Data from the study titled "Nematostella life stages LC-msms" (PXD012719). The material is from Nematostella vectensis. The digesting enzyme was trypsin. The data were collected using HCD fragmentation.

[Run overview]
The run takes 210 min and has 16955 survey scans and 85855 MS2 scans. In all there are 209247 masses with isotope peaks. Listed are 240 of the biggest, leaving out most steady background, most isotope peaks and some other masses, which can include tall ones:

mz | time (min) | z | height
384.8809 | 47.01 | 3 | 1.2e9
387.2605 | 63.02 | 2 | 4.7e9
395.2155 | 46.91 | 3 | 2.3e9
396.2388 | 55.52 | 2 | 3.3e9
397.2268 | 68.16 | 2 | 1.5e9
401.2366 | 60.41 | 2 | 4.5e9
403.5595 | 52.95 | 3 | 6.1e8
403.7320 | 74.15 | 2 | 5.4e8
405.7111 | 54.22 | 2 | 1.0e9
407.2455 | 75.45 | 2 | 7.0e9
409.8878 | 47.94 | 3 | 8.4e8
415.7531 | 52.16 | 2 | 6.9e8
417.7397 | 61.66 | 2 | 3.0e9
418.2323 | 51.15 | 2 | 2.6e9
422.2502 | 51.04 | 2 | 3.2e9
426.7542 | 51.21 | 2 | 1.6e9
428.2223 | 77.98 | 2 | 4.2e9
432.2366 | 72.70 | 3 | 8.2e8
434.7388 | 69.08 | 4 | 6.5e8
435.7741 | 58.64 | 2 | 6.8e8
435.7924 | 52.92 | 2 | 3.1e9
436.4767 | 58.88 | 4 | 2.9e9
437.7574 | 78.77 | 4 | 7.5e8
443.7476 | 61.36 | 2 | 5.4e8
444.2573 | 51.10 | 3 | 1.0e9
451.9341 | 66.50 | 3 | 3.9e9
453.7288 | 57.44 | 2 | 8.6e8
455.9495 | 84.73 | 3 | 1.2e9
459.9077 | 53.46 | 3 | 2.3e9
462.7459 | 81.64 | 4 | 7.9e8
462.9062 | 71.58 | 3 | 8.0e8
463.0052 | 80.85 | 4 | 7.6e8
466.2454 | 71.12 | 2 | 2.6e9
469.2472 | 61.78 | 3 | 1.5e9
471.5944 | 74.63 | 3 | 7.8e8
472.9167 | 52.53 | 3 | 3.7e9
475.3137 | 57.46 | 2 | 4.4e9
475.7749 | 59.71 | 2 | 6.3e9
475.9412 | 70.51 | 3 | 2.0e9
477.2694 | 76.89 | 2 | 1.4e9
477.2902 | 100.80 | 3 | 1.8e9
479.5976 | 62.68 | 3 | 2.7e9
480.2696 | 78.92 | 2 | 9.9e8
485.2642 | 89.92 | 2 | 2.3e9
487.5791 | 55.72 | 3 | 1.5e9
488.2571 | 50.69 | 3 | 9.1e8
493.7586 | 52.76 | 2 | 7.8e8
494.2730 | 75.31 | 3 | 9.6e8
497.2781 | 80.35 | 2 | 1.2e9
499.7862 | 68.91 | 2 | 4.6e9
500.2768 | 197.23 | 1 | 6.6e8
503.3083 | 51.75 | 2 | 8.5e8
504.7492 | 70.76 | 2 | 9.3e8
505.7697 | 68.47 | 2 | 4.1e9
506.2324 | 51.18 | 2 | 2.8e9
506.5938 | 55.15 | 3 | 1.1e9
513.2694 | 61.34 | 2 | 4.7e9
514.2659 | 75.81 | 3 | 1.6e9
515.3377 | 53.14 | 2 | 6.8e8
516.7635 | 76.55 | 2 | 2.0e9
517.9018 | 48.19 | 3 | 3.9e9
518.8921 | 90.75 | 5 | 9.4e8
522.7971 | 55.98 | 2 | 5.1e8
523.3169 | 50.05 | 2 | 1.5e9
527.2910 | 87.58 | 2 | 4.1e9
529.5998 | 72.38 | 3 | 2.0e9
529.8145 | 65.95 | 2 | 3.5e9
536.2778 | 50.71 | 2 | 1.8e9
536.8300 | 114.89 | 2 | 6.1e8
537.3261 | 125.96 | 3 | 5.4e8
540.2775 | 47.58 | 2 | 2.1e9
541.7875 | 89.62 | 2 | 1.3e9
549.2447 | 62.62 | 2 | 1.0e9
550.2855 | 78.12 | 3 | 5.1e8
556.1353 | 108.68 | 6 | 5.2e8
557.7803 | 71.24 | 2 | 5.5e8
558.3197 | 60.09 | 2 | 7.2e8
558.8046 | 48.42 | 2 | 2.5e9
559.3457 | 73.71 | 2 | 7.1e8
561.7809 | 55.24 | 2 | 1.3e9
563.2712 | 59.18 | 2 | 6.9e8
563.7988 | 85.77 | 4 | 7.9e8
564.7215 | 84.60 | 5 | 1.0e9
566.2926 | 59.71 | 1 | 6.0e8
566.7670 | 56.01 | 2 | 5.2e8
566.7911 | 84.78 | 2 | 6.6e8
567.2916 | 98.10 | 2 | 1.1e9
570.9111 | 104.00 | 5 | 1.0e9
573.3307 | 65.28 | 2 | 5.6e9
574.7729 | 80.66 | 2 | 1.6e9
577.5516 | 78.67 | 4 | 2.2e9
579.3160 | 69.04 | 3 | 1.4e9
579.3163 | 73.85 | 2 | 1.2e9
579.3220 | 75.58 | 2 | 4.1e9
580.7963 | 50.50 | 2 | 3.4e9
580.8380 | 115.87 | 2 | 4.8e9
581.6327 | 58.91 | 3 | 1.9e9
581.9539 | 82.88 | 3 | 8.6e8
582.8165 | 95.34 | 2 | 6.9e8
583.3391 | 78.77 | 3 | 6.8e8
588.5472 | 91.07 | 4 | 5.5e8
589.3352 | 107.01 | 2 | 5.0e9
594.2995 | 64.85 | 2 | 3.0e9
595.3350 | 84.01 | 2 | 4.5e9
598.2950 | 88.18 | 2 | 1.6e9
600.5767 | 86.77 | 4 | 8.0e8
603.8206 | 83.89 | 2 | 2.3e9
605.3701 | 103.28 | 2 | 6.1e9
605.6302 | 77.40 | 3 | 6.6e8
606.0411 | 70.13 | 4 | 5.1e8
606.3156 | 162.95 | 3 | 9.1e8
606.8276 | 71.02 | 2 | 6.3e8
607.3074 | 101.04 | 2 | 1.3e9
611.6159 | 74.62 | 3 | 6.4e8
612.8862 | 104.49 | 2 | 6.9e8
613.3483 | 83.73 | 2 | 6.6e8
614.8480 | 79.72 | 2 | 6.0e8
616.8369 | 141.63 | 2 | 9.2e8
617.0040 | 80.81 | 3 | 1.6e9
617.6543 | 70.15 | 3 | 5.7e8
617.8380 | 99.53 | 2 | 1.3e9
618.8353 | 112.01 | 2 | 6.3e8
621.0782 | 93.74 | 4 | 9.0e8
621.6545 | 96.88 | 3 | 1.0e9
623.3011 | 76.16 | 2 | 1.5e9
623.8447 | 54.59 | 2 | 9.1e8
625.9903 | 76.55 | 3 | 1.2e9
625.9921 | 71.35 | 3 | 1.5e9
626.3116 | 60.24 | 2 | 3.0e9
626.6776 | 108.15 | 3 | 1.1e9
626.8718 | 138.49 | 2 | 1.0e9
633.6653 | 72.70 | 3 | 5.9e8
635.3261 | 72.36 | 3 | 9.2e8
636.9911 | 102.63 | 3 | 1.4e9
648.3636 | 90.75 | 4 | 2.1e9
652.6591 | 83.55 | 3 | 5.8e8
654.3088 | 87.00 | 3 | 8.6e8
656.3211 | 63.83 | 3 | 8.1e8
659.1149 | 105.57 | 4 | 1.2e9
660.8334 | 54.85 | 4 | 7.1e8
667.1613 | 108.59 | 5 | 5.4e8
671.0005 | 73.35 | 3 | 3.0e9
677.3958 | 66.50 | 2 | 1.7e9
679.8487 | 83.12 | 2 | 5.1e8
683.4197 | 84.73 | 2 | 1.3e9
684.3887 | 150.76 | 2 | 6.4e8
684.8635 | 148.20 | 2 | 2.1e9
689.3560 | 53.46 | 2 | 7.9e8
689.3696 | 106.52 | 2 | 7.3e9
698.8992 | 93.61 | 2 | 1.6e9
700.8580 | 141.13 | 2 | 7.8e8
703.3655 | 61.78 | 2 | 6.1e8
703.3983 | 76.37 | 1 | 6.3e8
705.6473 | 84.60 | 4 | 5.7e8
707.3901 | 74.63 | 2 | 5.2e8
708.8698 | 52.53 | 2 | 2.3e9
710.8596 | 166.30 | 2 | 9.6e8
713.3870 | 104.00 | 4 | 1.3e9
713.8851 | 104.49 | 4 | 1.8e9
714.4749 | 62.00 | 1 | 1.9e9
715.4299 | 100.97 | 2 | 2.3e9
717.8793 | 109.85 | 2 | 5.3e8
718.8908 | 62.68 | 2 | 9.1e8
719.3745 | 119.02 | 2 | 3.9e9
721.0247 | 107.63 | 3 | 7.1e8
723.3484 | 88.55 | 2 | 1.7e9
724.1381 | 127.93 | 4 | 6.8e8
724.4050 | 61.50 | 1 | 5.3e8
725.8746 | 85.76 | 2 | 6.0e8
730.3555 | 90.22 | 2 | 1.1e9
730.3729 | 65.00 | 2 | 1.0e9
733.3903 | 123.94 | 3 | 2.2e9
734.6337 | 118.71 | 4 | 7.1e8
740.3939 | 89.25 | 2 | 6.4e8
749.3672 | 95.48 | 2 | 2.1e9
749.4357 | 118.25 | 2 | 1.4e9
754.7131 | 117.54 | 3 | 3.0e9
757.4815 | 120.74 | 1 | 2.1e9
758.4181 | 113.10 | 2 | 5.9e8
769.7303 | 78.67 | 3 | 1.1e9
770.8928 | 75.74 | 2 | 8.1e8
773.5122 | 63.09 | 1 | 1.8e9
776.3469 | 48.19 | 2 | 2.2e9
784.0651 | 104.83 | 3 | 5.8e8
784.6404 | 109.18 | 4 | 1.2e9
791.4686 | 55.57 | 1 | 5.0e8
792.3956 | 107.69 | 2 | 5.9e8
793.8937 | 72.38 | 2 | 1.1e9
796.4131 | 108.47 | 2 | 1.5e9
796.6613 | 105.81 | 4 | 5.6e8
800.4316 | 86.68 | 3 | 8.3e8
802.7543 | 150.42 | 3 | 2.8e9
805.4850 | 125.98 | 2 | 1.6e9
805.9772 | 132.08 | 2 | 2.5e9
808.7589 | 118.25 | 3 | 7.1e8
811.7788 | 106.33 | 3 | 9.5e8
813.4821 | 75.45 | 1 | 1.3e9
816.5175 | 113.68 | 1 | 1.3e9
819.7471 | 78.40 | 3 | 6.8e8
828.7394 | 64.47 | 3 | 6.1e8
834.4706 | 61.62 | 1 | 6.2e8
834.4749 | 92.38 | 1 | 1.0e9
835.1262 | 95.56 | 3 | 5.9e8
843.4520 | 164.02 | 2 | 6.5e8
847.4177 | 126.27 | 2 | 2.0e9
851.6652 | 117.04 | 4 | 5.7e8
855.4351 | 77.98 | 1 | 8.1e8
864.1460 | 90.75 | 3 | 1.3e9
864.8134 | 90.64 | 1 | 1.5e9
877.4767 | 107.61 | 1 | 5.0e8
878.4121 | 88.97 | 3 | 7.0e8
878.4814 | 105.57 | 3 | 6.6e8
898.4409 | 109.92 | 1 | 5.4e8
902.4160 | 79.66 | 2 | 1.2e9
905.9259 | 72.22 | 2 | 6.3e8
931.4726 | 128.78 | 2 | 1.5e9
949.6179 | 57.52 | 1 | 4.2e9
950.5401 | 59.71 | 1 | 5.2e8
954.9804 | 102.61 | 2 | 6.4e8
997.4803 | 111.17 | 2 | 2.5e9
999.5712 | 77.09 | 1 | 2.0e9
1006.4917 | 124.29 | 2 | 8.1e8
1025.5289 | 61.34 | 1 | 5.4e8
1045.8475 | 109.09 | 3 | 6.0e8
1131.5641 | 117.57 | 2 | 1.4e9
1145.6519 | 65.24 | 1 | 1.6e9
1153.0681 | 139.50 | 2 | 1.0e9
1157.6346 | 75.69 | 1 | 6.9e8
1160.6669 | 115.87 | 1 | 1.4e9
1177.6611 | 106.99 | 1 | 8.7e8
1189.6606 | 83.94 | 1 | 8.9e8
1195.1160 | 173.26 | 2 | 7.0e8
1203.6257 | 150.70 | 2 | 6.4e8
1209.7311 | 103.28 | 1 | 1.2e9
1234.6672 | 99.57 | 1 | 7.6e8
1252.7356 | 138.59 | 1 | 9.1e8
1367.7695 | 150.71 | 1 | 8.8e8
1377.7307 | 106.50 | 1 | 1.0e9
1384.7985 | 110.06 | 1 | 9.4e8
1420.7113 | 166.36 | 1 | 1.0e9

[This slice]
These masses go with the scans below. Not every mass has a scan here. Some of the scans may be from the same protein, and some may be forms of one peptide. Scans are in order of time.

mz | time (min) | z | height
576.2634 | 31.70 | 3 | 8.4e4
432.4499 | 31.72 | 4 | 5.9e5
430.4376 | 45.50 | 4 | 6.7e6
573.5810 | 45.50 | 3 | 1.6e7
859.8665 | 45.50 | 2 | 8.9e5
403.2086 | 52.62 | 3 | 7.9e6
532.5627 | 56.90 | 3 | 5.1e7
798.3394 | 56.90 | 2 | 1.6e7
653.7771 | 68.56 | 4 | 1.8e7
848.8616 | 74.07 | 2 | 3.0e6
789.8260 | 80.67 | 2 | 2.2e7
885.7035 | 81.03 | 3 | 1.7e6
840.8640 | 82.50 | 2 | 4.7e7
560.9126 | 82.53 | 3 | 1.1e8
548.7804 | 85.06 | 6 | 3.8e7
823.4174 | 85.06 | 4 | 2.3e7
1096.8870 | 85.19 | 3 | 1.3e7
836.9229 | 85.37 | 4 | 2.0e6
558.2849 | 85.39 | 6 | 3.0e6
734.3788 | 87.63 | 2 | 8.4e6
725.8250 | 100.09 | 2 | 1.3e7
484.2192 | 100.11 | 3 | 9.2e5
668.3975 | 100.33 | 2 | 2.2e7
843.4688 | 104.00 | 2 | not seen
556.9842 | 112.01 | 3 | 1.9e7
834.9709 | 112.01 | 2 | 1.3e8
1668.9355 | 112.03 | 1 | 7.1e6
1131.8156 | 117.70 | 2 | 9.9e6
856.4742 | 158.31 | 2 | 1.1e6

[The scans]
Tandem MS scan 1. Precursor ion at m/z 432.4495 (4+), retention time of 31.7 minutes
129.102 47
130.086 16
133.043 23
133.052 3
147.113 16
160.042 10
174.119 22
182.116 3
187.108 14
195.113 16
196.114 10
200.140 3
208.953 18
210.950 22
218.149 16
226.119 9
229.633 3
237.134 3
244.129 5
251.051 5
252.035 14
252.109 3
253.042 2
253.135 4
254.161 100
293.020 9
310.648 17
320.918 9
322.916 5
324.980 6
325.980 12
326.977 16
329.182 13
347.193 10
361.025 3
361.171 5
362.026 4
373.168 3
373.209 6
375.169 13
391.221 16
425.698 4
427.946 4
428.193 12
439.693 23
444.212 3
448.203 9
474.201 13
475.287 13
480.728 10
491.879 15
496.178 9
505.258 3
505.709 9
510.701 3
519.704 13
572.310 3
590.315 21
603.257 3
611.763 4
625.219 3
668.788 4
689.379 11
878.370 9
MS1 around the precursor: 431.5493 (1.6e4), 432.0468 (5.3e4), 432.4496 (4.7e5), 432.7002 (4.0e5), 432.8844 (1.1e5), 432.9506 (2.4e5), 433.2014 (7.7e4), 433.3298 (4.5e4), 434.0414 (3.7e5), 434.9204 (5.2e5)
Leading candidate: RPHNDEEC(cam)VDKEAK
How sure: 0.99
Peak identities: 254.16 [b2]; 129.10 [y1-H2O]; 133.04 [imm. C(cam)]; 439.69 [b7++]; 590.32 [y5]; 310.65 [b5++]; 218.15 [y2]; 130.09 [y1-NH3]; 147.11 [y1]; 391.22 [b3]; 491.88 [y12+++]; 187.11 [b3-H2O++]; 375.17 [b6++]; 519.70 [b8++]; 329.18 [y3-H2O]; 475.29 [y4]; 428.19 [precursor-NH3++++]; 689.38 [y6]; 480.73 [y8-H2O++]; 196.11 [b3++]; 347.19 [y3]; 496.18 [internal-HNDE]; 878.37 [b7]; 373.21 [b3-H2O]; 244.13 [b4-H2O++]; 611.76 [y10++]; 427.95 [precursor-H2O++++]; 668.79 [y11++]; 253.14 [b4++]; 572.31 [y5-H2O]; 510.70 [b8-H2O++]; 229.63 [y4-NH3++]; 252.11 [internal-HN]; 237.13 [b2-NH3]; 200.14 [y2-H2O]; 603.26 [b5-NH3]; 505.26 [b4]

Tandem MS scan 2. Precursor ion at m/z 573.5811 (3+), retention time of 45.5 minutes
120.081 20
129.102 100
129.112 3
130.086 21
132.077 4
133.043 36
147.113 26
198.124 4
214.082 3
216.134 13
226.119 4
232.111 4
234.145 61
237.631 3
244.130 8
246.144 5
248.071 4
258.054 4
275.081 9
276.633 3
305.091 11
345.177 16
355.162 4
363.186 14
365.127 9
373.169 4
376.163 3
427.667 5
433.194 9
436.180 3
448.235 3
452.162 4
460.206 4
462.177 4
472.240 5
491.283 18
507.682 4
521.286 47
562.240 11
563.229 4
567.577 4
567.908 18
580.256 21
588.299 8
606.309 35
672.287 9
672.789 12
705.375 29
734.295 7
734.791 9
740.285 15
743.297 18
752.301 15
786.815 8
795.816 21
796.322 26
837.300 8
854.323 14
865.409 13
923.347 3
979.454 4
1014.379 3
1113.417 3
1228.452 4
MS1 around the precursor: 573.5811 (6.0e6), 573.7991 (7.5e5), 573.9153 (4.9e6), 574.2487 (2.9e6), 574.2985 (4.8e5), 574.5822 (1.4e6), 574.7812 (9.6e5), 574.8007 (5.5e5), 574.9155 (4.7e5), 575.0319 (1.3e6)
Leading candidate: KSC(cam)GFC(cam)NC(cam)VDKESK
How sure: 0.99
Peak identities: 129.10 [y1-H2O]; 234.15 [y2]; 133.04 [imm. C(cam)]; 606.31 [y5]; 705.38 [y6]; 147.11 [y1]; 796.32 [y13++ M+1]; 580.26 [b5]; 795.82 [y13++]; 130.09 [y1-NH3]; 120.08 [imm. F]; 567.91 [precursor-NH3+++]; 743.30 [b12++]; 491.28 [y4]; 345.18 [y3-H2O]; 752.30 [y12++]; 740.29 [b6]; 363.19 [y3]; 854.32 [b7]; 865.41 [y7]; 216.13 [b2]; 672.79 [y11++ M+1]; 562.24 [b5-H2O]; 305.09 [internal-SC(cam)G]; 672.29 [y11++]; 365.13 [internal-C(cam)GF]; 275.08 [internal-C(cam)N]; 734.79 [b12-NH3++]; 244.13 [internal-DK]; 837.30 [b7-NH3]; 588.30 [y5-H2O]; 786.82 [b13++]; 734.30 [b12-H2O++]; 472.24 [internal-VDKE]; 427.67 [b7++]; 246.14 [y4++]; 979.45 [y8]; 355.16 [internal-DKE-H2O]; 1228.45 [b10]; 198.12 [b2-H2O]; 460.21 [internal-DKES]; 248.07 [internal-SC(cam)]; 563.23 [b5-NH3]; 567.58 [precursor-H2O+++]; 373.17 [internal-DKE]; 452.16 [internal-SC(cam)GF]; 507.68 [b8++]; 376.16 [b3]; 237.63 [y4-NH3++]; 1113.42 [b9]

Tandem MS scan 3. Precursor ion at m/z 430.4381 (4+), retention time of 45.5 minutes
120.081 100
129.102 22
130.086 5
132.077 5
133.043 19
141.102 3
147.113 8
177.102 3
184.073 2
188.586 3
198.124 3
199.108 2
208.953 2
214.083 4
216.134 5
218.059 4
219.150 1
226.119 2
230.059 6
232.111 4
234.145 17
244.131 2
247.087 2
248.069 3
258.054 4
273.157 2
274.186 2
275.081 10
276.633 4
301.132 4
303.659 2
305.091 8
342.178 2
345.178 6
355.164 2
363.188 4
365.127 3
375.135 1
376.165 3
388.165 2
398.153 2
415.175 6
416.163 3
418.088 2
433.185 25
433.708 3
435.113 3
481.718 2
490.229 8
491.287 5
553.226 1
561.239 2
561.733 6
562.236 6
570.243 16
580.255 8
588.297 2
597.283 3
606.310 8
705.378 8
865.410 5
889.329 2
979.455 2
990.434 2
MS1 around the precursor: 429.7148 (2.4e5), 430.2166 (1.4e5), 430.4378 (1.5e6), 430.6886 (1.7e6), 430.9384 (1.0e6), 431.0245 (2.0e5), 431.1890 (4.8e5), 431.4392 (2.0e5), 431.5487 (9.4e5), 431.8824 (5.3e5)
The same neutral mass as scan 2, in a different charge state and at about the same time. Recurring here: scan 2's y1, y2, y3, y4, y5, y6, y7 and y8.
Leading candidate: KSC(cam)GFC(cam)NC(cam)VDKESK
How sure: 0.99
Peak identities: 120.08 [imm. F]; 433.19 [b4]; 129.10 [y1-H2O]; 133.04 [imm. C(cam)]; 234.15 [y2]; 570.24 [y9++]; 275.08 [internal-C(cam)N]; 147.11 [y1]; 606.31 [y5]; 705.38 [y6]; 305.09 [internal-SC(cam)G]; 490.23 [y8++]; 580.26 [b5]; 562.24 [y9-NH3++ M+1]; 415.18 [b4-H2O]; 561.73 [y9-NH3++]; 345.18 [y3-H2O]; 230.06 [internal-SC(cam)-H2O]; 865.41 [y7]; 491.29 [y4]; 130.09 [y1-NH3]; 216.13 [b2]; 363.19 [y3]; 218.06 [internal-C(cam)G]; 435.11 [internal-C(cam)NC(cam)]; 376.17 [b3]; 198.12 [b2-H2O]; 365.13 [internal-C(cam)GF]; 416.16 [b4-NH3]; 248.07 [internal-SC(cam)]; 188.59 [b3++]; 588.30 [y5-H2O]; 244.13 [internal-DK]; 561.24 [y9-H2O++]; 481.72 [y8-NH3++]; 979.46 [y8]; 199.11 [b2-NH3]; 303.66 [y5++]; 247.09 [internal-C(cam)N-CO]; 375.14 [internal-C(cam)VD]

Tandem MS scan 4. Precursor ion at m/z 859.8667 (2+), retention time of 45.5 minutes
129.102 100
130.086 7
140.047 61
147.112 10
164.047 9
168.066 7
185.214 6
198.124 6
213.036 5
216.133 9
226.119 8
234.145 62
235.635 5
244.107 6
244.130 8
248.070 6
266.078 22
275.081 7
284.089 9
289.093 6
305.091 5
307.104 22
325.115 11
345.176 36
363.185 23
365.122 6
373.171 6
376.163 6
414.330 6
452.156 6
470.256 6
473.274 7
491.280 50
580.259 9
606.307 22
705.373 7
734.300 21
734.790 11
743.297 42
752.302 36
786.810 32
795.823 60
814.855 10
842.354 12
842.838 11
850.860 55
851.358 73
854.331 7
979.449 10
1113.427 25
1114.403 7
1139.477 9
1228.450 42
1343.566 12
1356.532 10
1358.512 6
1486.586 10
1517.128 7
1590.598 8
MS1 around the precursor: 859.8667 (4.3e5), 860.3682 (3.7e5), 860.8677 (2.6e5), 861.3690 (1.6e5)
The same neutral mass as scan 2, at another charge and at about the same time. Recurring here: scan 2's y2, y3, y4, y5, y6, y8, y12++ and y13++.
Leading candidate: KSC(cam)GFC(cam)NC(cam)VDKESK
How sure: 0.99
Peak identities: 129.10 [y1-H2O]; 851.36 [precursor-NH3++]; 234.15 [y2]; 795.82 [y13++]; 850.86 [precursor-H2O++]; 491.28 [y4]; 743.30 [b12++]; 1228.45 [b10]; 752.30 [y12++]; 345.18 [y3-H2O]; 786.81 [b13++]; 1113.43 [b9]; 363.19 [y3]; 606.31 [y5]; 734.30 [b12-H2O++]; 1343.57 [y11]; 734.79 [b12-NH3++]; 1356.53 [b11]; 979.45 [y8]; 147.11 [y1]; 1486.59 [y12-NH3]; 580.26 [b5]; 1139.48 [y9]; 216.13 [b2]; 244.13 [internal-DK]; 473.27 [y4-H2O]; 275.08 [internal-C(cam)N]; 130.09 [y1-NH3]; 854.33 [b7]; 705.37 [y6]; 373.17 [internal-DKE]; 452.16 [internal-SC(cam)GF]; 376.16 [b3]; 248.07 [internal-SC(cam)]; 198.12 [b2-H2O]; 305.09 [internal-SC(cam)G]

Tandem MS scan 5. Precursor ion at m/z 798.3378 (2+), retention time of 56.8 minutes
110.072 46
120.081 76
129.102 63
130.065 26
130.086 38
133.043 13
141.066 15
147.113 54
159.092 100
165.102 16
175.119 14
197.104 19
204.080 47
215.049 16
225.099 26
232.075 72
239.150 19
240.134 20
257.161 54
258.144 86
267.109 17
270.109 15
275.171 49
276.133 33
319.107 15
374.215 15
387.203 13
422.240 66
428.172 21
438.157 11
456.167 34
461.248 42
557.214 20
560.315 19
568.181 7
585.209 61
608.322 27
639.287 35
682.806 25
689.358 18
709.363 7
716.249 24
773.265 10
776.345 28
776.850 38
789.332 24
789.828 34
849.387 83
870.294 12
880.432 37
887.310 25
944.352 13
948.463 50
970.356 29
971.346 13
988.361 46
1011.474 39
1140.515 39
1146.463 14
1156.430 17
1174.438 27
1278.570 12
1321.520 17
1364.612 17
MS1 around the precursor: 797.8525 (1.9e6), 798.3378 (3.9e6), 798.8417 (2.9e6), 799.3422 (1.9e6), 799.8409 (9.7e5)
Leading candidate: C(cam)ASHEMGNTWFQK
How sure: 0.99
Peak identities: 159.09 [imm. W]; 258.14 [y2-NH3]; 120.08 [imm. F]; 232.08 [b2]; 422.24 [y3]; 129.10 [y1-H2O]; 585.21 [b5]; 147.11 [y1]; 257.16 [y2-H2O]; 275.17 [y2]; 204.08 [a2]; 988.36 [b9]; 110.07 [imm. H]; 1011.47 [y8]; 1140.52 [y9]; 130.09 [y1-NH3]; 880.43 [y7]; 639.29 [y10++]; 789.83 [precursor-NH3++]; 456.17 [b4]; 276.13 [internal-FQ]; 970.36 [b9-H2O]; 608.32 [y4]; 1174.44 [b10]; 225.10 [internal-SH]; 887.31 [b8]; 682.81 [y11++]; 716.25 [b6]; 789.33 [precursor-H2O++]; 428.17 [a4]; 557.21 [a5]; 197.10 [internal-SH-CO]; 1321.52 [b11]; 1364.61 [y11]; 267.11 [internal-HE]; 1156.43 [b10-H2O]; 319.11 [b3]; 133.04 [a1]; 870.29 [b8-NH3]; 438.16 [b4-H2O]; 773.27 [b7]; 709.36 [y5]

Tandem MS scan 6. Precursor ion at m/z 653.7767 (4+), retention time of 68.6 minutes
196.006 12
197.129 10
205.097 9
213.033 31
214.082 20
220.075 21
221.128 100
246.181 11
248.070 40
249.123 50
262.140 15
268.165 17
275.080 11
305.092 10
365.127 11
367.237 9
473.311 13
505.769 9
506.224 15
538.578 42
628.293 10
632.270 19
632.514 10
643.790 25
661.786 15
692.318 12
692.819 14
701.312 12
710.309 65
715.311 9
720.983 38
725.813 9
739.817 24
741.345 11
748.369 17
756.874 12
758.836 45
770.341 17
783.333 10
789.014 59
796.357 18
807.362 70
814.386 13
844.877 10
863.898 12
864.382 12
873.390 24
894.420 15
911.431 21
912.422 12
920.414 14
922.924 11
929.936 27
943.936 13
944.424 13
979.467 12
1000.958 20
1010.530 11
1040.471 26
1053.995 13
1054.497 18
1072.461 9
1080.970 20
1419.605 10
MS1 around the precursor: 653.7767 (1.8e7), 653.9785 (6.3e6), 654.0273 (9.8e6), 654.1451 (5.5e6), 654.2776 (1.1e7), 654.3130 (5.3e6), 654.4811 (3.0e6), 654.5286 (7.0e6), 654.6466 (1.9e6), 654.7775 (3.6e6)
Leading candidate: SC(cam)GFC(cam)NC(cam)VDKESKEYC(cam)DNLVK
How sure: 0.99
Peak identities: 789.01 [y19+++]; 248.07 [b2]; 720.98 [y17+++]; 1040.47 [y8]; 911.43 [y7]; 220.08 [a2]; 1000.96 [y16++]; 1080.97 [y17++]; 748.37 [y6]; 692.82 [y11++]; 814.39 [y13++]; 473.31 [y4]; 943.94 [y15++]; 756.87 [y12++]; 246.18 [y2]; 365.13 [internal-C(cam)GF]; 305.09 [b3]; 1072.46 [y17-NH3++]

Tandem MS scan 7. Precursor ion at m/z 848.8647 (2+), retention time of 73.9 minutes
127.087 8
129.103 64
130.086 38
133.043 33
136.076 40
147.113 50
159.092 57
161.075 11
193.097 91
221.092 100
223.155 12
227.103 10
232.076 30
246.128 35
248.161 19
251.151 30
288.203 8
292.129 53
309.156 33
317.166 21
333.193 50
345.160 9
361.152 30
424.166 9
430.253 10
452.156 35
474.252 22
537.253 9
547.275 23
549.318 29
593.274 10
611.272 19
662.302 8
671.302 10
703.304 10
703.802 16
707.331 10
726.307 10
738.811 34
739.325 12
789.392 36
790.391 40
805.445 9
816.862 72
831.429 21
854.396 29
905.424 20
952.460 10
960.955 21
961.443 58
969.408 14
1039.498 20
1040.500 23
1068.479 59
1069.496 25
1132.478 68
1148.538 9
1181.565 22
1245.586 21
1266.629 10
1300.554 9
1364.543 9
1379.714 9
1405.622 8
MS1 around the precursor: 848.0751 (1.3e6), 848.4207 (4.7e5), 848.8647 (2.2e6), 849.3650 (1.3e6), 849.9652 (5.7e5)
Leading candidate: GYAC(cam)IYDKDM(ox)MWK
How sure: 0.65
Alternatives: GYAC(cam)IYDKDMM(ox)WK, probability 0.35
Peak identities (top candidate): 221.09 [b2]; 193.10 [a2]; 816.86 [precursor-CH4SO++]; 1132.48 [y8]; 129.10 [y1-H2O]; 1068.48 [y8-CH4SO]; 159.09 [imm. W]; 292.13 [b3]; 147.11 [y1]; 333.19 [y2]; 790.39 [y6-CH4SO]; 136.08 [imm. Y]; 130.09 [y1-NH3]; 452.16 [b4]; 738.81 [y11++]; 133.04 [imm. C(cam)]; 232.08 [internal-AC(cam)]; 854.40 [y6]; 1181.57 [y9-CH4SO]; 1245.59 [y9]; 905.42 [y7-CH4SO]; 611.27 [y4]; 703.80 [y10++ M+1]; 969.41 [y7]; 703.30 [y10++]; 671.30 [y10-CH4SO++]; 726.31 [y5]; 424.17 [a4]; 345.16 [internal-AC(cam)I]; 1364.54 [b11]; 662.30 [y5-CH4SO]; 1405.62 [y10]

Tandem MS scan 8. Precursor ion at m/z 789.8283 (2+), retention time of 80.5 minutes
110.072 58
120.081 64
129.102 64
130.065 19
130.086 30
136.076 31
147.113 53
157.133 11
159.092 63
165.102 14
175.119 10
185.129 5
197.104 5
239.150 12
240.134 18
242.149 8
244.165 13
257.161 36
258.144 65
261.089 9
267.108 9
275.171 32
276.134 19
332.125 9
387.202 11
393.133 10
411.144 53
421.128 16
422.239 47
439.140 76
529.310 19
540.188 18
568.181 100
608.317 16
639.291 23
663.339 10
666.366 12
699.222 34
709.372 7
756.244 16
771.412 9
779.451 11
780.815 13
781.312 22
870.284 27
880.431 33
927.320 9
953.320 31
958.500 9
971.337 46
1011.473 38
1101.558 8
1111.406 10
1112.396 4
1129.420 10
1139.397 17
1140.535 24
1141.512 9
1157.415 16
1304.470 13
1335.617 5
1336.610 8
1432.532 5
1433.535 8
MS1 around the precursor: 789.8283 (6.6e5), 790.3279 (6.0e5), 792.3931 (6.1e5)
Compared with scan 5, the neutral mass is about 17.02 Da lighter. Shared peaks include scan 5's y1, y2, y3, y4, y5, y7, y8 and y10++. Shifted by that mass: scan 5's b4 to 439.14, b5 to 568.18, b6 to 699.22, b7 to 756.24, b8 to 870.28.
Leading candidate: C(pyrocam)ASHEMGNTWFQK
How sure: 0.70
Alternatives: none of these, probability 0.30
Peak identities: 568.18 [b5]; 439.14 [b4]; 258.14 [y2-NH3]; 129.10 [y1-H2O]; 120.08 [imm. F]; 159.09 [imm. W]; 110.07 [imm. H]; 147.11 [y1]; 411.14 [a4]; 422.24 [y3]; 971.34 [b9]; 1011.47 [y8]; 257.16 [y2-H2O]; 699.22 [b6]; 880.43 [y7]; 275.17 [y2]; 953.32 [b9-H2O]; 130.09 [y1-NH3]; 870.28 [b8]; 639.29 [y10++]; 781.31 [precursor-NH3++]; 276.13 [internal-FQ]; 540.19 [a5]; 1139.40 [b10-H2O]; 421.13 [b4-H2O]; 756.24 [b7]; 608.32 [y4]; 1157.42 [b10]; 780.82 [precursor-H2O++]; 1129.42 [a10]; 261.09 [internal-EM]; 267.11 [internal-HE]; 1433.54 [b12 M+1]; 709.37 [y5]; 1432.53 [b12]

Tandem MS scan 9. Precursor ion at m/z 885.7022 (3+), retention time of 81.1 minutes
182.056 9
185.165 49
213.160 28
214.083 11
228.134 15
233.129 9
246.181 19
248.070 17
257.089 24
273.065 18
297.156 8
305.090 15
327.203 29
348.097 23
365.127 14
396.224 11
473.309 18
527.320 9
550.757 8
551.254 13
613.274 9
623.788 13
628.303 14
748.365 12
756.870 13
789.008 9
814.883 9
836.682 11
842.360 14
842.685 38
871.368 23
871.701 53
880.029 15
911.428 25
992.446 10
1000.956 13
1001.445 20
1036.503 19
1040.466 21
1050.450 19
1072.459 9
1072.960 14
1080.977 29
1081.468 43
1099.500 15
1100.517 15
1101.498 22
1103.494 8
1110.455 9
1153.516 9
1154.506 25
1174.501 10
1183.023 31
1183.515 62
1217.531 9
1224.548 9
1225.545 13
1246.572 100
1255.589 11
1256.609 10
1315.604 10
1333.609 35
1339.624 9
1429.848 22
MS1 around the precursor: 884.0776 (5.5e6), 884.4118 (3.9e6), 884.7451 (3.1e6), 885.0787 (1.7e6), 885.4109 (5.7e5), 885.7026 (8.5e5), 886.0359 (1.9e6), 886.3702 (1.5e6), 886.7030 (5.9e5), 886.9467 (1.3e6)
Compared with scan 6, the neutral mass is about 43.01 Da heavier. Shared peaks include scan 6's y4, y6, y7, y8, y12++, y16++, y17++ and y19+++. Shifted by that mass: that scan's b3 to 348.10.
Leading candidate: (carb)-SC(cam)GFC(cam)NC(cam)VDKESKEYC(cam)DNLVK
How sure: 0.85
Alternatives: none of these, probability 0.15
Peak identities: 1183.52 [y19++ M+1]; 1183.02 [y19++]; 327.20 [internal-NLV]; 1080.98 [y17++]; 1154.51 [y18++]; 911.43 [y7]; 348.10 [b3]; 1040.47 [y8]; 246.18 [y2]; 473.31 [y4]; 273.07 [b2-H2O]; 880.03 [precursor-NH3+++]; 1072.96 [y17-NH3++ M+1]; 628.30 [y10++]; 365.13 [internal-C(cam)GF]; 842.36 [y20+++]; 756.87 [y12++]; 1000.96 [y16++]; 748.37 [y6]; 1255.59 [y10]; 1174.50 [y19-NH3++]; 992.45 [y16-NH3++]; 1072.46 [y17-NH3++]; 789.01 [y19+++]

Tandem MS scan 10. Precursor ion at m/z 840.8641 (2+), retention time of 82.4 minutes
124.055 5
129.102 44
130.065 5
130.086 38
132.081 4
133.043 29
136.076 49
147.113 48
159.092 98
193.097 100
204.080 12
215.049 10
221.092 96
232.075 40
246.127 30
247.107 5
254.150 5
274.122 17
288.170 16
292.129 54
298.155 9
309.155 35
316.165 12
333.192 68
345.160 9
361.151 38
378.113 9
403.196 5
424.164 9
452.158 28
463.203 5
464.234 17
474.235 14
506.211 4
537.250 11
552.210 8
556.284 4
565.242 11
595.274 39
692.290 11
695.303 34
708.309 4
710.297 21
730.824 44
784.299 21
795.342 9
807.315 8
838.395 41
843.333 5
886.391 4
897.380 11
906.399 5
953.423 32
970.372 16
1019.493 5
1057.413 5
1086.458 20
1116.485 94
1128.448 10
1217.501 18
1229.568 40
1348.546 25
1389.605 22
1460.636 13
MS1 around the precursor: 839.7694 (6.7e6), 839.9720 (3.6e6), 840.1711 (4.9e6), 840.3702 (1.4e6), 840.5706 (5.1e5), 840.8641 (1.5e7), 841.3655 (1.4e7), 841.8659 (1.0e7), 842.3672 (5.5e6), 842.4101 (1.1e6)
Leading candidate: GYAC(cam)IYDKDMMWK
How sure: 0.99
Peak identities: 193.10 [a2]; 159.09 [imm. W]; 221.09 [b2]; 1116.49 [y8]; 333.19 [y2]; 292.13 [b3]; 136.08 [imm. Y]; 147.11 [y1]; 129.10 [y1-H2O]; 730.82 [y11++]; 838.40 [y6]; 232.08 [internal-AC(cam)]; 1229.57 [y9]; 595.27 [y4]; 130.09 [y1-NH3]; 695.30 [y10++]; 953.42 [y7]; 133.04 [imm. C(cam)]; 452.16 [b4]; 1348.55 [b11]; 1389.61 [y10]; 710.30 [y5]; 1086.46 [b9]; 1217.50 [b10]; 464.23 [y3]; 274.12 [b3-H2O]; 1460.64 [y11]; 316.17 [y2-NH3]; 204.08 [internal-AC(cam)-CO]; 537.25 [a5]; 692.29 [y5-H2O]; 565.24 [b5]; 424.16 [a4]; 378.11 [internal-DMM]; 345.16 [internal-AC(cam)I]; 552.21 [internal-C(cam)IYD]; 843.33 [b7]; 506.21 [internal-KDMM]

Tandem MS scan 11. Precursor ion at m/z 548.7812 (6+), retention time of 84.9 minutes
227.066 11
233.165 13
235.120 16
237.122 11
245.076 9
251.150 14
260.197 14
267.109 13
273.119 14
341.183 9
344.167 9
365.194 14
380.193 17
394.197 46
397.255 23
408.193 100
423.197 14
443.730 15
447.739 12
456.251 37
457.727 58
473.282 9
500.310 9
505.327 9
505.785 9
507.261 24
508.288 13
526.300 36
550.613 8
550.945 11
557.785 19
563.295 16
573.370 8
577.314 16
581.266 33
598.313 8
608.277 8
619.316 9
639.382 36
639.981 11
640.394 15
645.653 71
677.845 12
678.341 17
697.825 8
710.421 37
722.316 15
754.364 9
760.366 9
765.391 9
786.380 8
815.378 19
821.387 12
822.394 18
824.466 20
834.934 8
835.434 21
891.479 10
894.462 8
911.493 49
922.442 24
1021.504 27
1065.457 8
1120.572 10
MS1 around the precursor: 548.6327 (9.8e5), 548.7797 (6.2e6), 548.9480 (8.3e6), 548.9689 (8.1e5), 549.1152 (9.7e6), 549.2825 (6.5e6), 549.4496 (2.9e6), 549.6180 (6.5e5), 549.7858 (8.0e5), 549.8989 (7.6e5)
Leading candidate: GAVHSEPHVVTVNGQHLGDVEDVSNAIEHLK
How sure: 0.99
Peak identities: 408.19 [b8++]; 645.65 [b19+++]; 457.73 [b9++]; 911.49 [y8]; 456.25 [y8++]; 710.42 [y6]; 526.30 [y4]; 639.38 [y5]; 581.27 [b6]; 507.26 [b10++]; 397.26 [y3]; 824.47 [y7]; 815.38 [b8]; 557.79 [b11++]; 380.19 [internal-IEH]; 235.12 [internal-PH]; 563.30 [y10++]; 273.12 [internal-SNA]; 365.19 [b4]; 423.20 [internal-HLGD]; 251.15 [internal-HL]; 260.20 [y2]; 508.29 [y4-H2O]; 267.11 [internal-EH]; 447.74 [y8-NH3++]; 550.95 [b16+++ M+1]; 227.07 [internal-ED-H2O]; 505.79 [y9++]; 245.08 [internal-ED]; 894.46 [y8-NH3]; 550.61 [b16+++]; 598.31 [b12-H2O++]

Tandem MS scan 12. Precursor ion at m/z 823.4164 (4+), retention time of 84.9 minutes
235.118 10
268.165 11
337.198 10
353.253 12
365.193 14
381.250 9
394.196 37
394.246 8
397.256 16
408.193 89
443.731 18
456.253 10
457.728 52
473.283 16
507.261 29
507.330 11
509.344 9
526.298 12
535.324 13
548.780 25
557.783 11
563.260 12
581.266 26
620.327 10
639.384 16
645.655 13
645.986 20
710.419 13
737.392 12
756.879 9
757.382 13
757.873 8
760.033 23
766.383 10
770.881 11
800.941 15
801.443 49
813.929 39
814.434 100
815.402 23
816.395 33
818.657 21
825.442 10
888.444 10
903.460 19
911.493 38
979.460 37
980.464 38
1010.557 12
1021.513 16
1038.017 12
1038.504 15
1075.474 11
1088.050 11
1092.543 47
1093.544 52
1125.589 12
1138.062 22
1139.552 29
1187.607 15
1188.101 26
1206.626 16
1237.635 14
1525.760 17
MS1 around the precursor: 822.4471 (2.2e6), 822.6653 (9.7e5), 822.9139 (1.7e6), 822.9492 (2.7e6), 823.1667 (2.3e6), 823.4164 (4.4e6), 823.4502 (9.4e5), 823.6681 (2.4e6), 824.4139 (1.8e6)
Leading candidate: GAVHSEPHVVTVNGQHLGDVEDVSNAIEHLK at M+3
How sure: 0.85
Alternatives: GAVHSEPHVVTVN(deam)GQHLGDVEDVSNAIEHLK at M+2, probability 0.15
Peak identities (top candidate): 408.19 [b8++]; 457.73 [b9++]; 911.49 [y8]; 816.40 [b16-H2O++]; 507.26 [b10++]; 1139.55 [b22++]; 581.27 [b6]; 1188.10 [y22++ M+1]; 548.78 [b11-H2O++]; 760.03 [b22+++]; 1138.06 [y21++]; 645.99 [b19+++ M+1]; 1525.76 [y14]; 639.38 [y5]; 397.26 [y3]; 1187.61 [y22++]; 365.19 [b4]; 757.38 [b15++ M+1]; 645.66 [b19+++]; 710.42 [y6]; 1010.56 [y9]; 1125.59 [y10]; 1038.02 [y19++]; 526.30 [y4]; 563.26 [b6-H2O]; 557.78 [b11++]; 888.44 [y16++]; 337.20 [a4]; 235.12 [internal-PH]; 456.25 [y8++]; 756.88 [b15++]

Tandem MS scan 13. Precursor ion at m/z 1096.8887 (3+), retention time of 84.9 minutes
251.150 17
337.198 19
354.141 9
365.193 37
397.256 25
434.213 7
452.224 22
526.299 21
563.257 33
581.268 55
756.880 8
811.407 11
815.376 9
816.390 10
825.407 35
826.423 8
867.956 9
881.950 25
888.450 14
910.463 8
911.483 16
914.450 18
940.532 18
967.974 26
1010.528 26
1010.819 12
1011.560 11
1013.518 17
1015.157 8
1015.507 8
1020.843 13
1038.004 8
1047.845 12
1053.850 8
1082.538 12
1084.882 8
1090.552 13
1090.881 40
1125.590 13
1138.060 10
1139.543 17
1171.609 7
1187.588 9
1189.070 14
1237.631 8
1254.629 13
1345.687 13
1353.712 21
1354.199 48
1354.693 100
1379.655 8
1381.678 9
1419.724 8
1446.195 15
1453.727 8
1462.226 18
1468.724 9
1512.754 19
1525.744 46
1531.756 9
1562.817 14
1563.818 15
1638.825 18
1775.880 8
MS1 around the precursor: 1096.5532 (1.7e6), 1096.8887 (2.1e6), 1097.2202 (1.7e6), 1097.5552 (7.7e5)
Leading candidate: GAVHSEPHVVTVNGQHLGDVEDVSNAIEHLK at M+1
How sure: 0.99
Peak identities: 1354.69 [y25++ M+1]; 581.27 [b6]; 1354.20 [y25++]; 1525.74 [y14]; 1090.88 [precursor-NH3+++]; 365.19 [b4]; 825.41 [b16++]; 563.26 [b6-H2O]; 967.97 [b19++]; 397.26 [y3]; 881.95 [b17++]; 452.22 [b5]; 1353.71 [y12]; 526.30 [y4]; 337.20 [a4]; 1512.75 [b15]; 1462.23 [y27++]; 1638.83 [y15]; 914.45 [b9]; 1139.54 [b22++]; 1013.52 [b10]; 251.15 [internal-HL]; 911.48 [y8]; 1446.20 [b28++]; 888.45 [y16++]; 1189.07 [b23++]; 1125.59 [y10]; 1020.84 [y28+++]; 1090.55 [precursor-H2O+++]; 1345.69 [y25-NH3++]; 1254.63 [y11]; 811.41 [y15-NH3++]; 816.39 [b16-H2O++]; 1138.06 [y21++]; 354.14 [internal-HSE]; 1468.72 [y13]; 1381.68 [b27++]; 1187.59 [y22++]; 815.38 [b8]; 1038.00 [y19++]; 910.46 [b18++]; 1775.88 [y16]; 756.88 [b15++]; 1453.73 [y27-NH3++]; 434.21 [b5-H2O]

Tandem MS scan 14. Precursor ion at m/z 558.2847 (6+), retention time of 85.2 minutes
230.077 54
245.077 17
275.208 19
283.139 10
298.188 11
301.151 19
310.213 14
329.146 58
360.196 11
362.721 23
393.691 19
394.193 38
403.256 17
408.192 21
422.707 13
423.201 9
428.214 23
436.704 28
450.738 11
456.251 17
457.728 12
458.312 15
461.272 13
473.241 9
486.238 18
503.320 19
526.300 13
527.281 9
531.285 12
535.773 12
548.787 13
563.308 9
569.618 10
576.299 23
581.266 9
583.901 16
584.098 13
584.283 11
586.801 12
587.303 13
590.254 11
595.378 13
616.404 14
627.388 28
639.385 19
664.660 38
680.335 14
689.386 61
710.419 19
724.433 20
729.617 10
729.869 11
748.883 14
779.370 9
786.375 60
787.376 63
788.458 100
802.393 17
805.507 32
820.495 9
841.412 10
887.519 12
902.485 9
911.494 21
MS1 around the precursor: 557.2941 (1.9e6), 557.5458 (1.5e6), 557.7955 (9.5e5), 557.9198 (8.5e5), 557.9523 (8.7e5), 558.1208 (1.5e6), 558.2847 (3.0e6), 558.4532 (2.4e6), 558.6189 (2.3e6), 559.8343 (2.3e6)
Leading candidate: GAVHSEPH(cam)VVTVNGQHLGDVEDVSNAIEHLK
How sure: 0.30
Alternatives: none of these, probability 0.70
Peak identities: 664.66 [b19+++]; 436.70 [b8++]; 911.49 [y8]; 710.42 [y6]; 639.39 [y5]; 486.24 [b9++]; 456.25 [y8++]; 526.30 [y4]; 535.77 [b10++]; 569.62 [b16+++]; 581.27 [b6]

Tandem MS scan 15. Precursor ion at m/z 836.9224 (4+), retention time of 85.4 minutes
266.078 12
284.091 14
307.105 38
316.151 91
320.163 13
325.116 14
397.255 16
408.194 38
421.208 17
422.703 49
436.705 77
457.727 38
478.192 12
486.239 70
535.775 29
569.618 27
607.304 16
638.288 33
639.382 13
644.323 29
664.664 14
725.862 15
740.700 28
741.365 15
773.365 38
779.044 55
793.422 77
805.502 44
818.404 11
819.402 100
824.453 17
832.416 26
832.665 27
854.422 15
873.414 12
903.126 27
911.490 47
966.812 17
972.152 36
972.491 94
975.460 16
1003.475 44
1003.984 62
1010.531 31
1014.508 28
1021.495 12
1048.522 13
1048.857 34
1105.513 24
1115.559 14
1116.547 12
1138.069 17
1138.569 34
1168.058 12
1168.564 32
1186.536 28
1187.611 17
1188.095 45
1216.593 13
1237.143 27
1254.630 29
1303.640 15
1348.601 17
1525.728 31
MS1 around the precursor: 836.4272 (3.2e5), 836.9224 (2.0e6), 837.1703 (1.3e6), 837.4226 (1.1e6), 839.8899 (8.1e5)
Leading candidate: GAVH(cam)SEPHVVTVNGQHLGDVEDVSNAIEHLK
How sure: 0.25
Alternatives: none of these, probability 0.75
Peak identities: 972.49 [y18-NH3++]; 436.71 [b8++]; 486.24 [b9++]; 779.04 [b22+++]; 911.49 [y8]; 1138.57 [y21++ M+1]; 638.29 [b6]; 1168.56 [b22++ M+1]; 1525.73 [y14]; 1254.63 [y11]; 535.78 [b10++]; 740.70 [b21+++]; 832.67 [precursor-NH3++++]; 1237.14 [y23++]; 569.62 [b16+++]; 903.13 [y25+++]; 832.42 [precursor-H2O++++]; 1187.61 [y22++]; 824.45 [y7]; 1138.07 [y21++]; 397.26 [y3]; 607.30 [b17+++]; 725.86 [y13-H2O++]; 1115.56 [precursor+++]; 664.66 [b19+++]; 639.38 [y5]; 1168.06 [b22++]

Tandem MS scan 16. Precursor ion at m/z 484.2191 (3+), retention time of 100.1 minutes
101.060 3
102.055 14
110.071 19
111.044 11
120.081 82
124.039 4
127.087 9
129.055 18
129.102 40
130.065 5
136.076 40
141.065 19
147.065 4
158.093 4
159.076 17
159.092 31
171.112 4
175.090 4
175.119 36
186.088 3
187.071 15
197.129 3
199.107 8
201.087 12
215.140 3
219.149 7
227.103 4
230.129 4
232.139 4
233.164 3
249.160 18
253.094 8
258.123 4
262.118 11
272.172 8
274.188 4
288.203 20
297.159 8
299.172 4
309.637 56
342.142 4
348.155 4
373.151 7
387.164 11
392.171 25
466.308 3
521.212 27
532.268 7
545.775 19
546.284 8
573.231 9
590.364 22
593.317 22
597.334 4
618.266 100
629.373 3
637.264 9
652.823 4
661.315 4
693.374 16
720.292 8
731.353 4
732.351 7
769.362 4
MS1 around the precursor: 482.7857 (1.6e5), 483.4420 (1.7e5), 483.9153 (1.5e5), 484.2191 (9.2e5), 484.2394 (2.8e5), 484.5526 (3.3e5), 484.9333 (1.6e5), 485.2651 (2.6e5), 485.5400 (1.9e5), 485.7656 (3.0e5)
Leading candidate: GEWAEFLPEC(cam)GR
How sure: 0.99
Peak identities: 618.27 [y5]; 120.08 [imm. F]; 309.64 [y5++]; 175.12 [y1]; 159.09 [imm. W]; 521.21 [y4]; 392.17 [y3]; 159.08 [a2]; 187.07 [b2]; 102.06 [imm. E]; 201.09 [internal-AE]; 387.16 [internal-EWA]; 573.23 [b5]; 199.11 [internal-PE-CO]; 720.29 [b6]; 373.15 [b3]; 158.09 [y1-NH3]; 232.14 [y2]; 258.12 [internal-WA]; 227.10 [internal-PE]; 348.16 [internal-AEF]; 731.35 [y6]; 230.13 [internal-WA-CO]

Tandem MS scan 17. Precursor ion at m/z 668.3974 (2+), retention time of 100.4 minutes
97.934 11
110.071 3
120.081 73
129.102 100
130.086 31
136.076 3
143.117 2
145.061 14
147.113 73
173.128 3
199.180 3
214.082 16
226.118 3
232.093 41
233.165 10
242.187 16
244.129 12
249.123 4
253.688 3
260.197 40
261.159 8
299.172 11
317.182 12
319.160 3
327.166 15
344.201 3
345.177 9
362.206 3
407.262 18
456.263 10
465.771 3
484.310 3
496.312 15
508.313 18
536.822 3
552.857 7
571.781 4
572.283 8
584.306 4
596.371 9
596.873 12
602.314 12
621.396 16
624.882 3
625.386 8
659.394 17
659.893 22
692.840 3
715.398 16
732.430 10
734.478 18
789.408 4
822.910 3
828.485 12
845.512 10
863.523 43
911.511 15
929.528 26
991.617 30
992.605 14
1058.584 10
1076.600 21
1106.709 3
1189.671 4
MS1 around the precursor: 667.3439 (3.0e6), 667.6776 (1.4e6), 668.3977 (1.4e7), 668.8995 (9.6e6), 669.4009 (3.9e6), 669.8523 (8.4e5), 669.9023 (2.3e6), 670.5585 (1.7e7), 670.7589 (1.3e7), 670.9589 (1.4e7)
Leading candidate: SGSLKEILTFIK
How sure: 0.75
Alternatives: none of these, probability 0.25
Peak identities: 129.10 [y1-H2O]; 147.11 [y1]; 120.08 [imm. F]; 863.52 [y7]; 232.09 [b3]; 260.20 [y2]; 130.09 [y1-NH3]; 991.62 [y8]; 929.53 [b9]; 659.89 [precursor-H2O++ M+1]; 1076.60 [b10]; 407.26 [y3]; 508.31 [y4]; 734.48 [y6]; 659.39 [precursor-H2O++]; 715.40 [b7]; 214.08 [b3-H2O]; 242.19 [y2-H2O]; 621.40 [y5]; 496.31 [y8++]; 911.51 [b9-H2O]; 327.17 [b4-H2O]; 145.06 [b2]; 602.31 [b6]; 828.49 [b8]; 317.18 [a4]; 596.87 [y10++ M+1]; 1058.58 [b10-H2O]; 845.51 [y7-H2O]; 456.26 [b9-H2O++]; 233.17 [internal-FI-CO]; 596.37 [y10++]; 345.18 [b4]; 261.16 [internal-FI]; 552.86 [y9++]; 249.12 [internal-TF]; 584.31 [b6-H2O]; 362.21 [internal-LTF]; 624.88 [y11++]; 484.31 [internal-LKEI]

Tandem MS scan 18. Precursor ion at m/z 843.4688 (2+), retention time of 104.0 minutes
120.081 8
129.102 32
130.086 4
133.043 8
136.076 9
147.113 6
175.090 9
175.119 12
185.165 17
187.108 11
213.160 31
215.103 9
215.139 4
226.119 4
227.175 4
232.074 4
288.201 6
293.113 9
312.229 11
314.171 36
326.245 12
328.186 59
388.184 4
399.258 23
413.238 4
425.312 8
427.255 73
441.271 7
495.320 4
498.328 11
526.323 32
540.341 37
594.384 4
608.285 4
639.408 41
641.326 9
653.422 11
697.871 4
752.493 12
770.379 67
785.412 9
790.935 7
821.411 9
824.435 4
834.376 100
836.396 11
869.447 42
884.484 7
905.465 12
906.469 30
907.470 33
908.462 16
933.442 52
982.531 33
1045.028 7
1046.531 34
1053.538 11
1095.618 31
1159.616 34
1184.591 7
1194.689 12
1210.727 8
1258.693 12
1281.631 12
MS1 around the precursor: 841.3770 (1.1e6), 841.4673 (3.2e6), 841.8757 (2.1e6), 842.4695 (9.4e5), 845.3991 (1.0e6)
Leading candidate: LVDVVLIVPETQGM(ox)R at M+1
How sure: 0.99
Peak identities: 834.38 [y7]; 427.26 [b4]; 770.38 [y7-CH4SO]; 328.19 [b3]; 933.44 [y8]; 869.45 [y8-CH4SO]; 639.41 [b6]; 314.17 [internal-VDV]; 1159.62 [y10]; 1046.53 [y9]; 982.53 [y9-CH4SO]; 526.32 [b5]; 213.16 [b2]; 1095.62 [y10-CH4SO]; 399.26 [a4]; 185.17 [a2]; 1258.69 [y11]; 326.25 [internal-VLI]; 752.49 [b7]; 1194.69 [y11-CH4SO]; 175.12 [y1]; 187.11 [internal-VD-CO]; 498.33 [a5]; 312.23 [internal-VVL]; 215.10 [internal-VD]; 425.31 [internal-VVLI]; 227.18 [internal-LI]; 608.29 [y5]; 413.24 [internal-VDVV]

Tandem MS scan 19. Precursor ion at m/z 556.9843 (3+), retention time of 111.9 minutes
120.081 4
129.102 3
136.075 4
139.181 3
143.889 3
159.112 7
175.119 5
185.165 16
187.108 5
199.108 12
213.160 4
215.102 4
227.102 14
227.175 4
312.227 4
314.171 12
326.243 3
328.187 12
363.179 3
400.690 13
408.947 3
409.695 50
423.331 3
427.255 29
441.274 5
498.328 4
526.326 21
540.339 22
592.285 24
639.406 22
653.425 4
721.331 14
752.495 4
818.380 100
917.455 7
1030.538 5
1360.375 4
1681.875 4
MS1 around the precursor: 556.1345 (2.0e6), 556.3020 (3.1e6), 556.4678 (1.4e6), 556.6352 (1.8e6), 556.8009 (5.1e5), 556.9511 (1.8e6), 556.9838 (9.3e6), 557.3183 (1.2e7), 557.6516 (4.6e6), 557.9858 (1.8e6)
Leading candidate: LVDVVLIVPETQGMR
How sure: 0.99
Peak identities: 818.38 [y7]; 409.70 [y7++]; 427.26 [b4]; 592.29 [y5]; 639.41 [b6]; 526.33 [b5]; 185.17 [a2]; 721.33 [y6]; 227.10 [internal-PE]; 400.69 [y7-H2O++]; 314.17 [internal-VDV]; 328.19 [b3]; 199.11 [internal-PE-CO]; 917.46 [y8]; 175.12 [y1]; 187.11 [internal-VD-CO]; 1030.54 [y9]; 213.16 [b2]; 498.33 [a5]; 215.10 [internal-VD]; 227.18 [internal-LI]; 312.23 [internal-VVL]; 752.50 [b7]; 363.18 [y3]; 326.24 [internal-VLI]

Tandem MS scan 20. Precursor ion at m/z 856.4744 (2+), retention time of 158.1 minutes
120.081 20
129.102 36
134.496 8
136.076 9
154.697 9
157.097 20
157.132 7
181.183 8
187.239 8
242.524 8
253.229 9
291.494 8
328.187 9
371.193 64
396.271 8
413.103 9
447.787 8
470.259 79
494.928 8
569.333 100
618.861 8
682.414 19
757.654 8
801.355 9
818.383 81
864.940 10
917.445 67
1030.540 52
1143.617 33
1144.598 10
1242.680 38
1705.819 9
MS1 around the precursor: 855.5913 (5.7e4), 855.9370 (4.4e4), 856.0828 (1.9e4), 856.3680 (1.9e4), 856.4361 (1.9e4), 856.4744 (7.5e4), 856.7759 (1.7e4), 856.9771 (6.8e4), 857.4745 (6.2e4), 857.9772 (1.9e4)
Compared with scan 19, this peptide measures about 43.00 Da heavier. The peaks in common include scan 19's y7, y8 and y9. Shifted by that mass: scan 19's b3 to 371.19, b4 to 470.26, b5 to 569.33, b6 to 682.41.
Leading candidate: (carb)-LVDVVLIVPETQGMR
How sure: 0.90
Peak identities: 569.33 [b5]; 818.38 [y7]; 470.26 [b4]; 917.45 [y8]; 371.19 [b3]; 1030.54 [y9]; 1242.68 [y11]; 129.10 [a1]; 1143.62 [y10]; 157.10 [b1]; 682.41 [b6]; 801.36 [y7-NH3]

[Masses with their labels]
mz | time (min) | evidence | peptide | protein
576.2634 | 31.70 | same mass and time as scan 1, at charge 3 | RPHNDEEC(cam)VDKEAK | ShKT domain-containing protein (A7RH73)
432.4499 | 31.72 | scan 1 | RPHNDEEC(cam)VDKEAK | ShKT domain-containing protein (A7RH73)
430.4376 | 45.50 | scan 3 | KSC(cam)GFC(cam)NC(cam)VDKESK | ShKT domain-containing protein (A7RH73)
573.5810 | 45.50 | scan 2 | KSC(cam)GFC(cam)NC(cam)VDKESK | ShKT domain-containing protein (A7RH73)
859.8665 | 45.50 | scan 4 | KSC(cam)GFC(cam)NC(cam)VDKESK | ShKT domain-containing protein (A7RH73)
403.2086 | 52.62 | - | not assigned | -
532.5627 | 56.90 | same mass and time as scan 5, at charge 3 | C(cam)ASHEMGNTWFQK | VWFA domain-containing protein (A8DW18)
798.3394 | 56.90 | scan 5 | C(cam)ASHEMGNTWFQK | VWFA domain-containing protein (A8DW18)
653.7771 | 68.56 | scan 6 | SC(cam)GFC(cam)NC(cam)VDKESKEYC(cam)DNLVK | ShKT domain-containing protein (A7RH73)
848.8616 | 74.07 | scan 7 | GYAC(cam)IYDKDM(ox)MWK (site uncertain) | ShKT domain-containing protein (A7RH73)
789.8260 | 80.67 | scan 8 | C(pyrocam)ASHEMGNTWFQK (uncertain) | VWFA domain-containing protein (A8DW18), if the peptide is right
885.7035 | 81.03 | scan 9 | (carb)-SC(cam)GFC(cam)NC(cam)VDKESKEYC(cam)DNLVK | ShKT domain-containing protein (A7RH73)
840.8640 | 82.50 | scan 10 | GYAC(cam)IYDKDMMWK | ShKT domain-containing protein (A7RH73)
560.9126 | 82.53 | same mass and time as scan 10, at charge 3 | GYAC(cam)IYDKDMMWK | ShKT domain-containing protein (A7RH73)
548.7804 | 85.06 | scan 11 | GAVHSEPHVVTVNGQHLGDVEDVSNAIEHLK | VWFA domain-containing protein (A8DW18)
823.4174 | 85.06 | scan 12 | GAVHSEPHVVTVNGQHLGDVEDVSNAIEHLK at M+3 | VWFA domain-containing protein (A8DW18)
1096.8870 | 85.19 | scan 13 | GAVHSEPHVVTVNGQHLGDVEDVSNAIEHLK at M+1 | VWFA domain-containing protein (A8DW18)
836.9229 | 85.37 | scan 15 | GAVH(cam)SEPHVVTVNGQHLGDVEDVSNAIEHLK (only a guess) | VWFA domain-containing protein (A8DW18), if the peptide is right
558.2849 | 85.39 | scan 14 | GAVHSEPH(cam)VVTVNGQHLGDVEDVSNAIEHLK (only a guess) | VWFA domain-containing protein (A8DW18), if the peptide is right
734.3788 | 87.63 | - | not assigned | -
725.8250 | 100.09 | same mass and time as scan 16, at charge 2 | GEWAEFLPEC(cam)GR | VWFA domain-containing protein (A8DW18)
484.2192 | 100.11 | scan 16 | GEWAEFLPEC(cam)GR | VWFA domain-containing protein (A8DW18)
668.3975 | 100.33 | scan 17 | SGSLKEILTFIK (uncertain) | -
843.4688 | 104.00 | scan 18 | LVDVVLIVPETQGM(ox)R at M+1 | VWFA domain-containing protein (A8DW18)
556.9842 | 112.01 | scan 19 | LVDVVLIVPETQGMR | VWFA domain-containing protein (A8DW18)
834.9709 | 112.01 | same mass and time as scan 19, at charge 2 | LVDVVLIVPETQGMR | VWFA domain-containing protein (A8DW18)
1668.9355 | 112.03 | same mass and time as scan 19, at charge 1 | LVDVVLIVPETQGMR | VWFA domain-containing protein (A8DW18)
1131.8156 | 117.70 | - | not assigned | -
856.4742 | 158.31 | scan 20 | (carb)-LVDVVLIVPETQGMR | VWFA domain-containing protein (A8DW18)

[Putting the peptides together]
- Scans 1, 2, 3, 4, 6, 7, 9 and 10: 4 peptides of ShKT domain-containing protein (NEMVEDRAFT_v1g238243, A7RH73). These scans cover residues 20-33 and 59-93 of its 107 residues.
- Scans 5, 11, 12, 13, 16, 18, 19 and 20: 4 peptides of VWFA domain-containing protein (NEMVEDRAFT_v1g225879, A8DW18). These scans cover residues 18-42, 46-60 and 93-123 of its 219 residues. Scans 8, 14 and 15 may belong here too.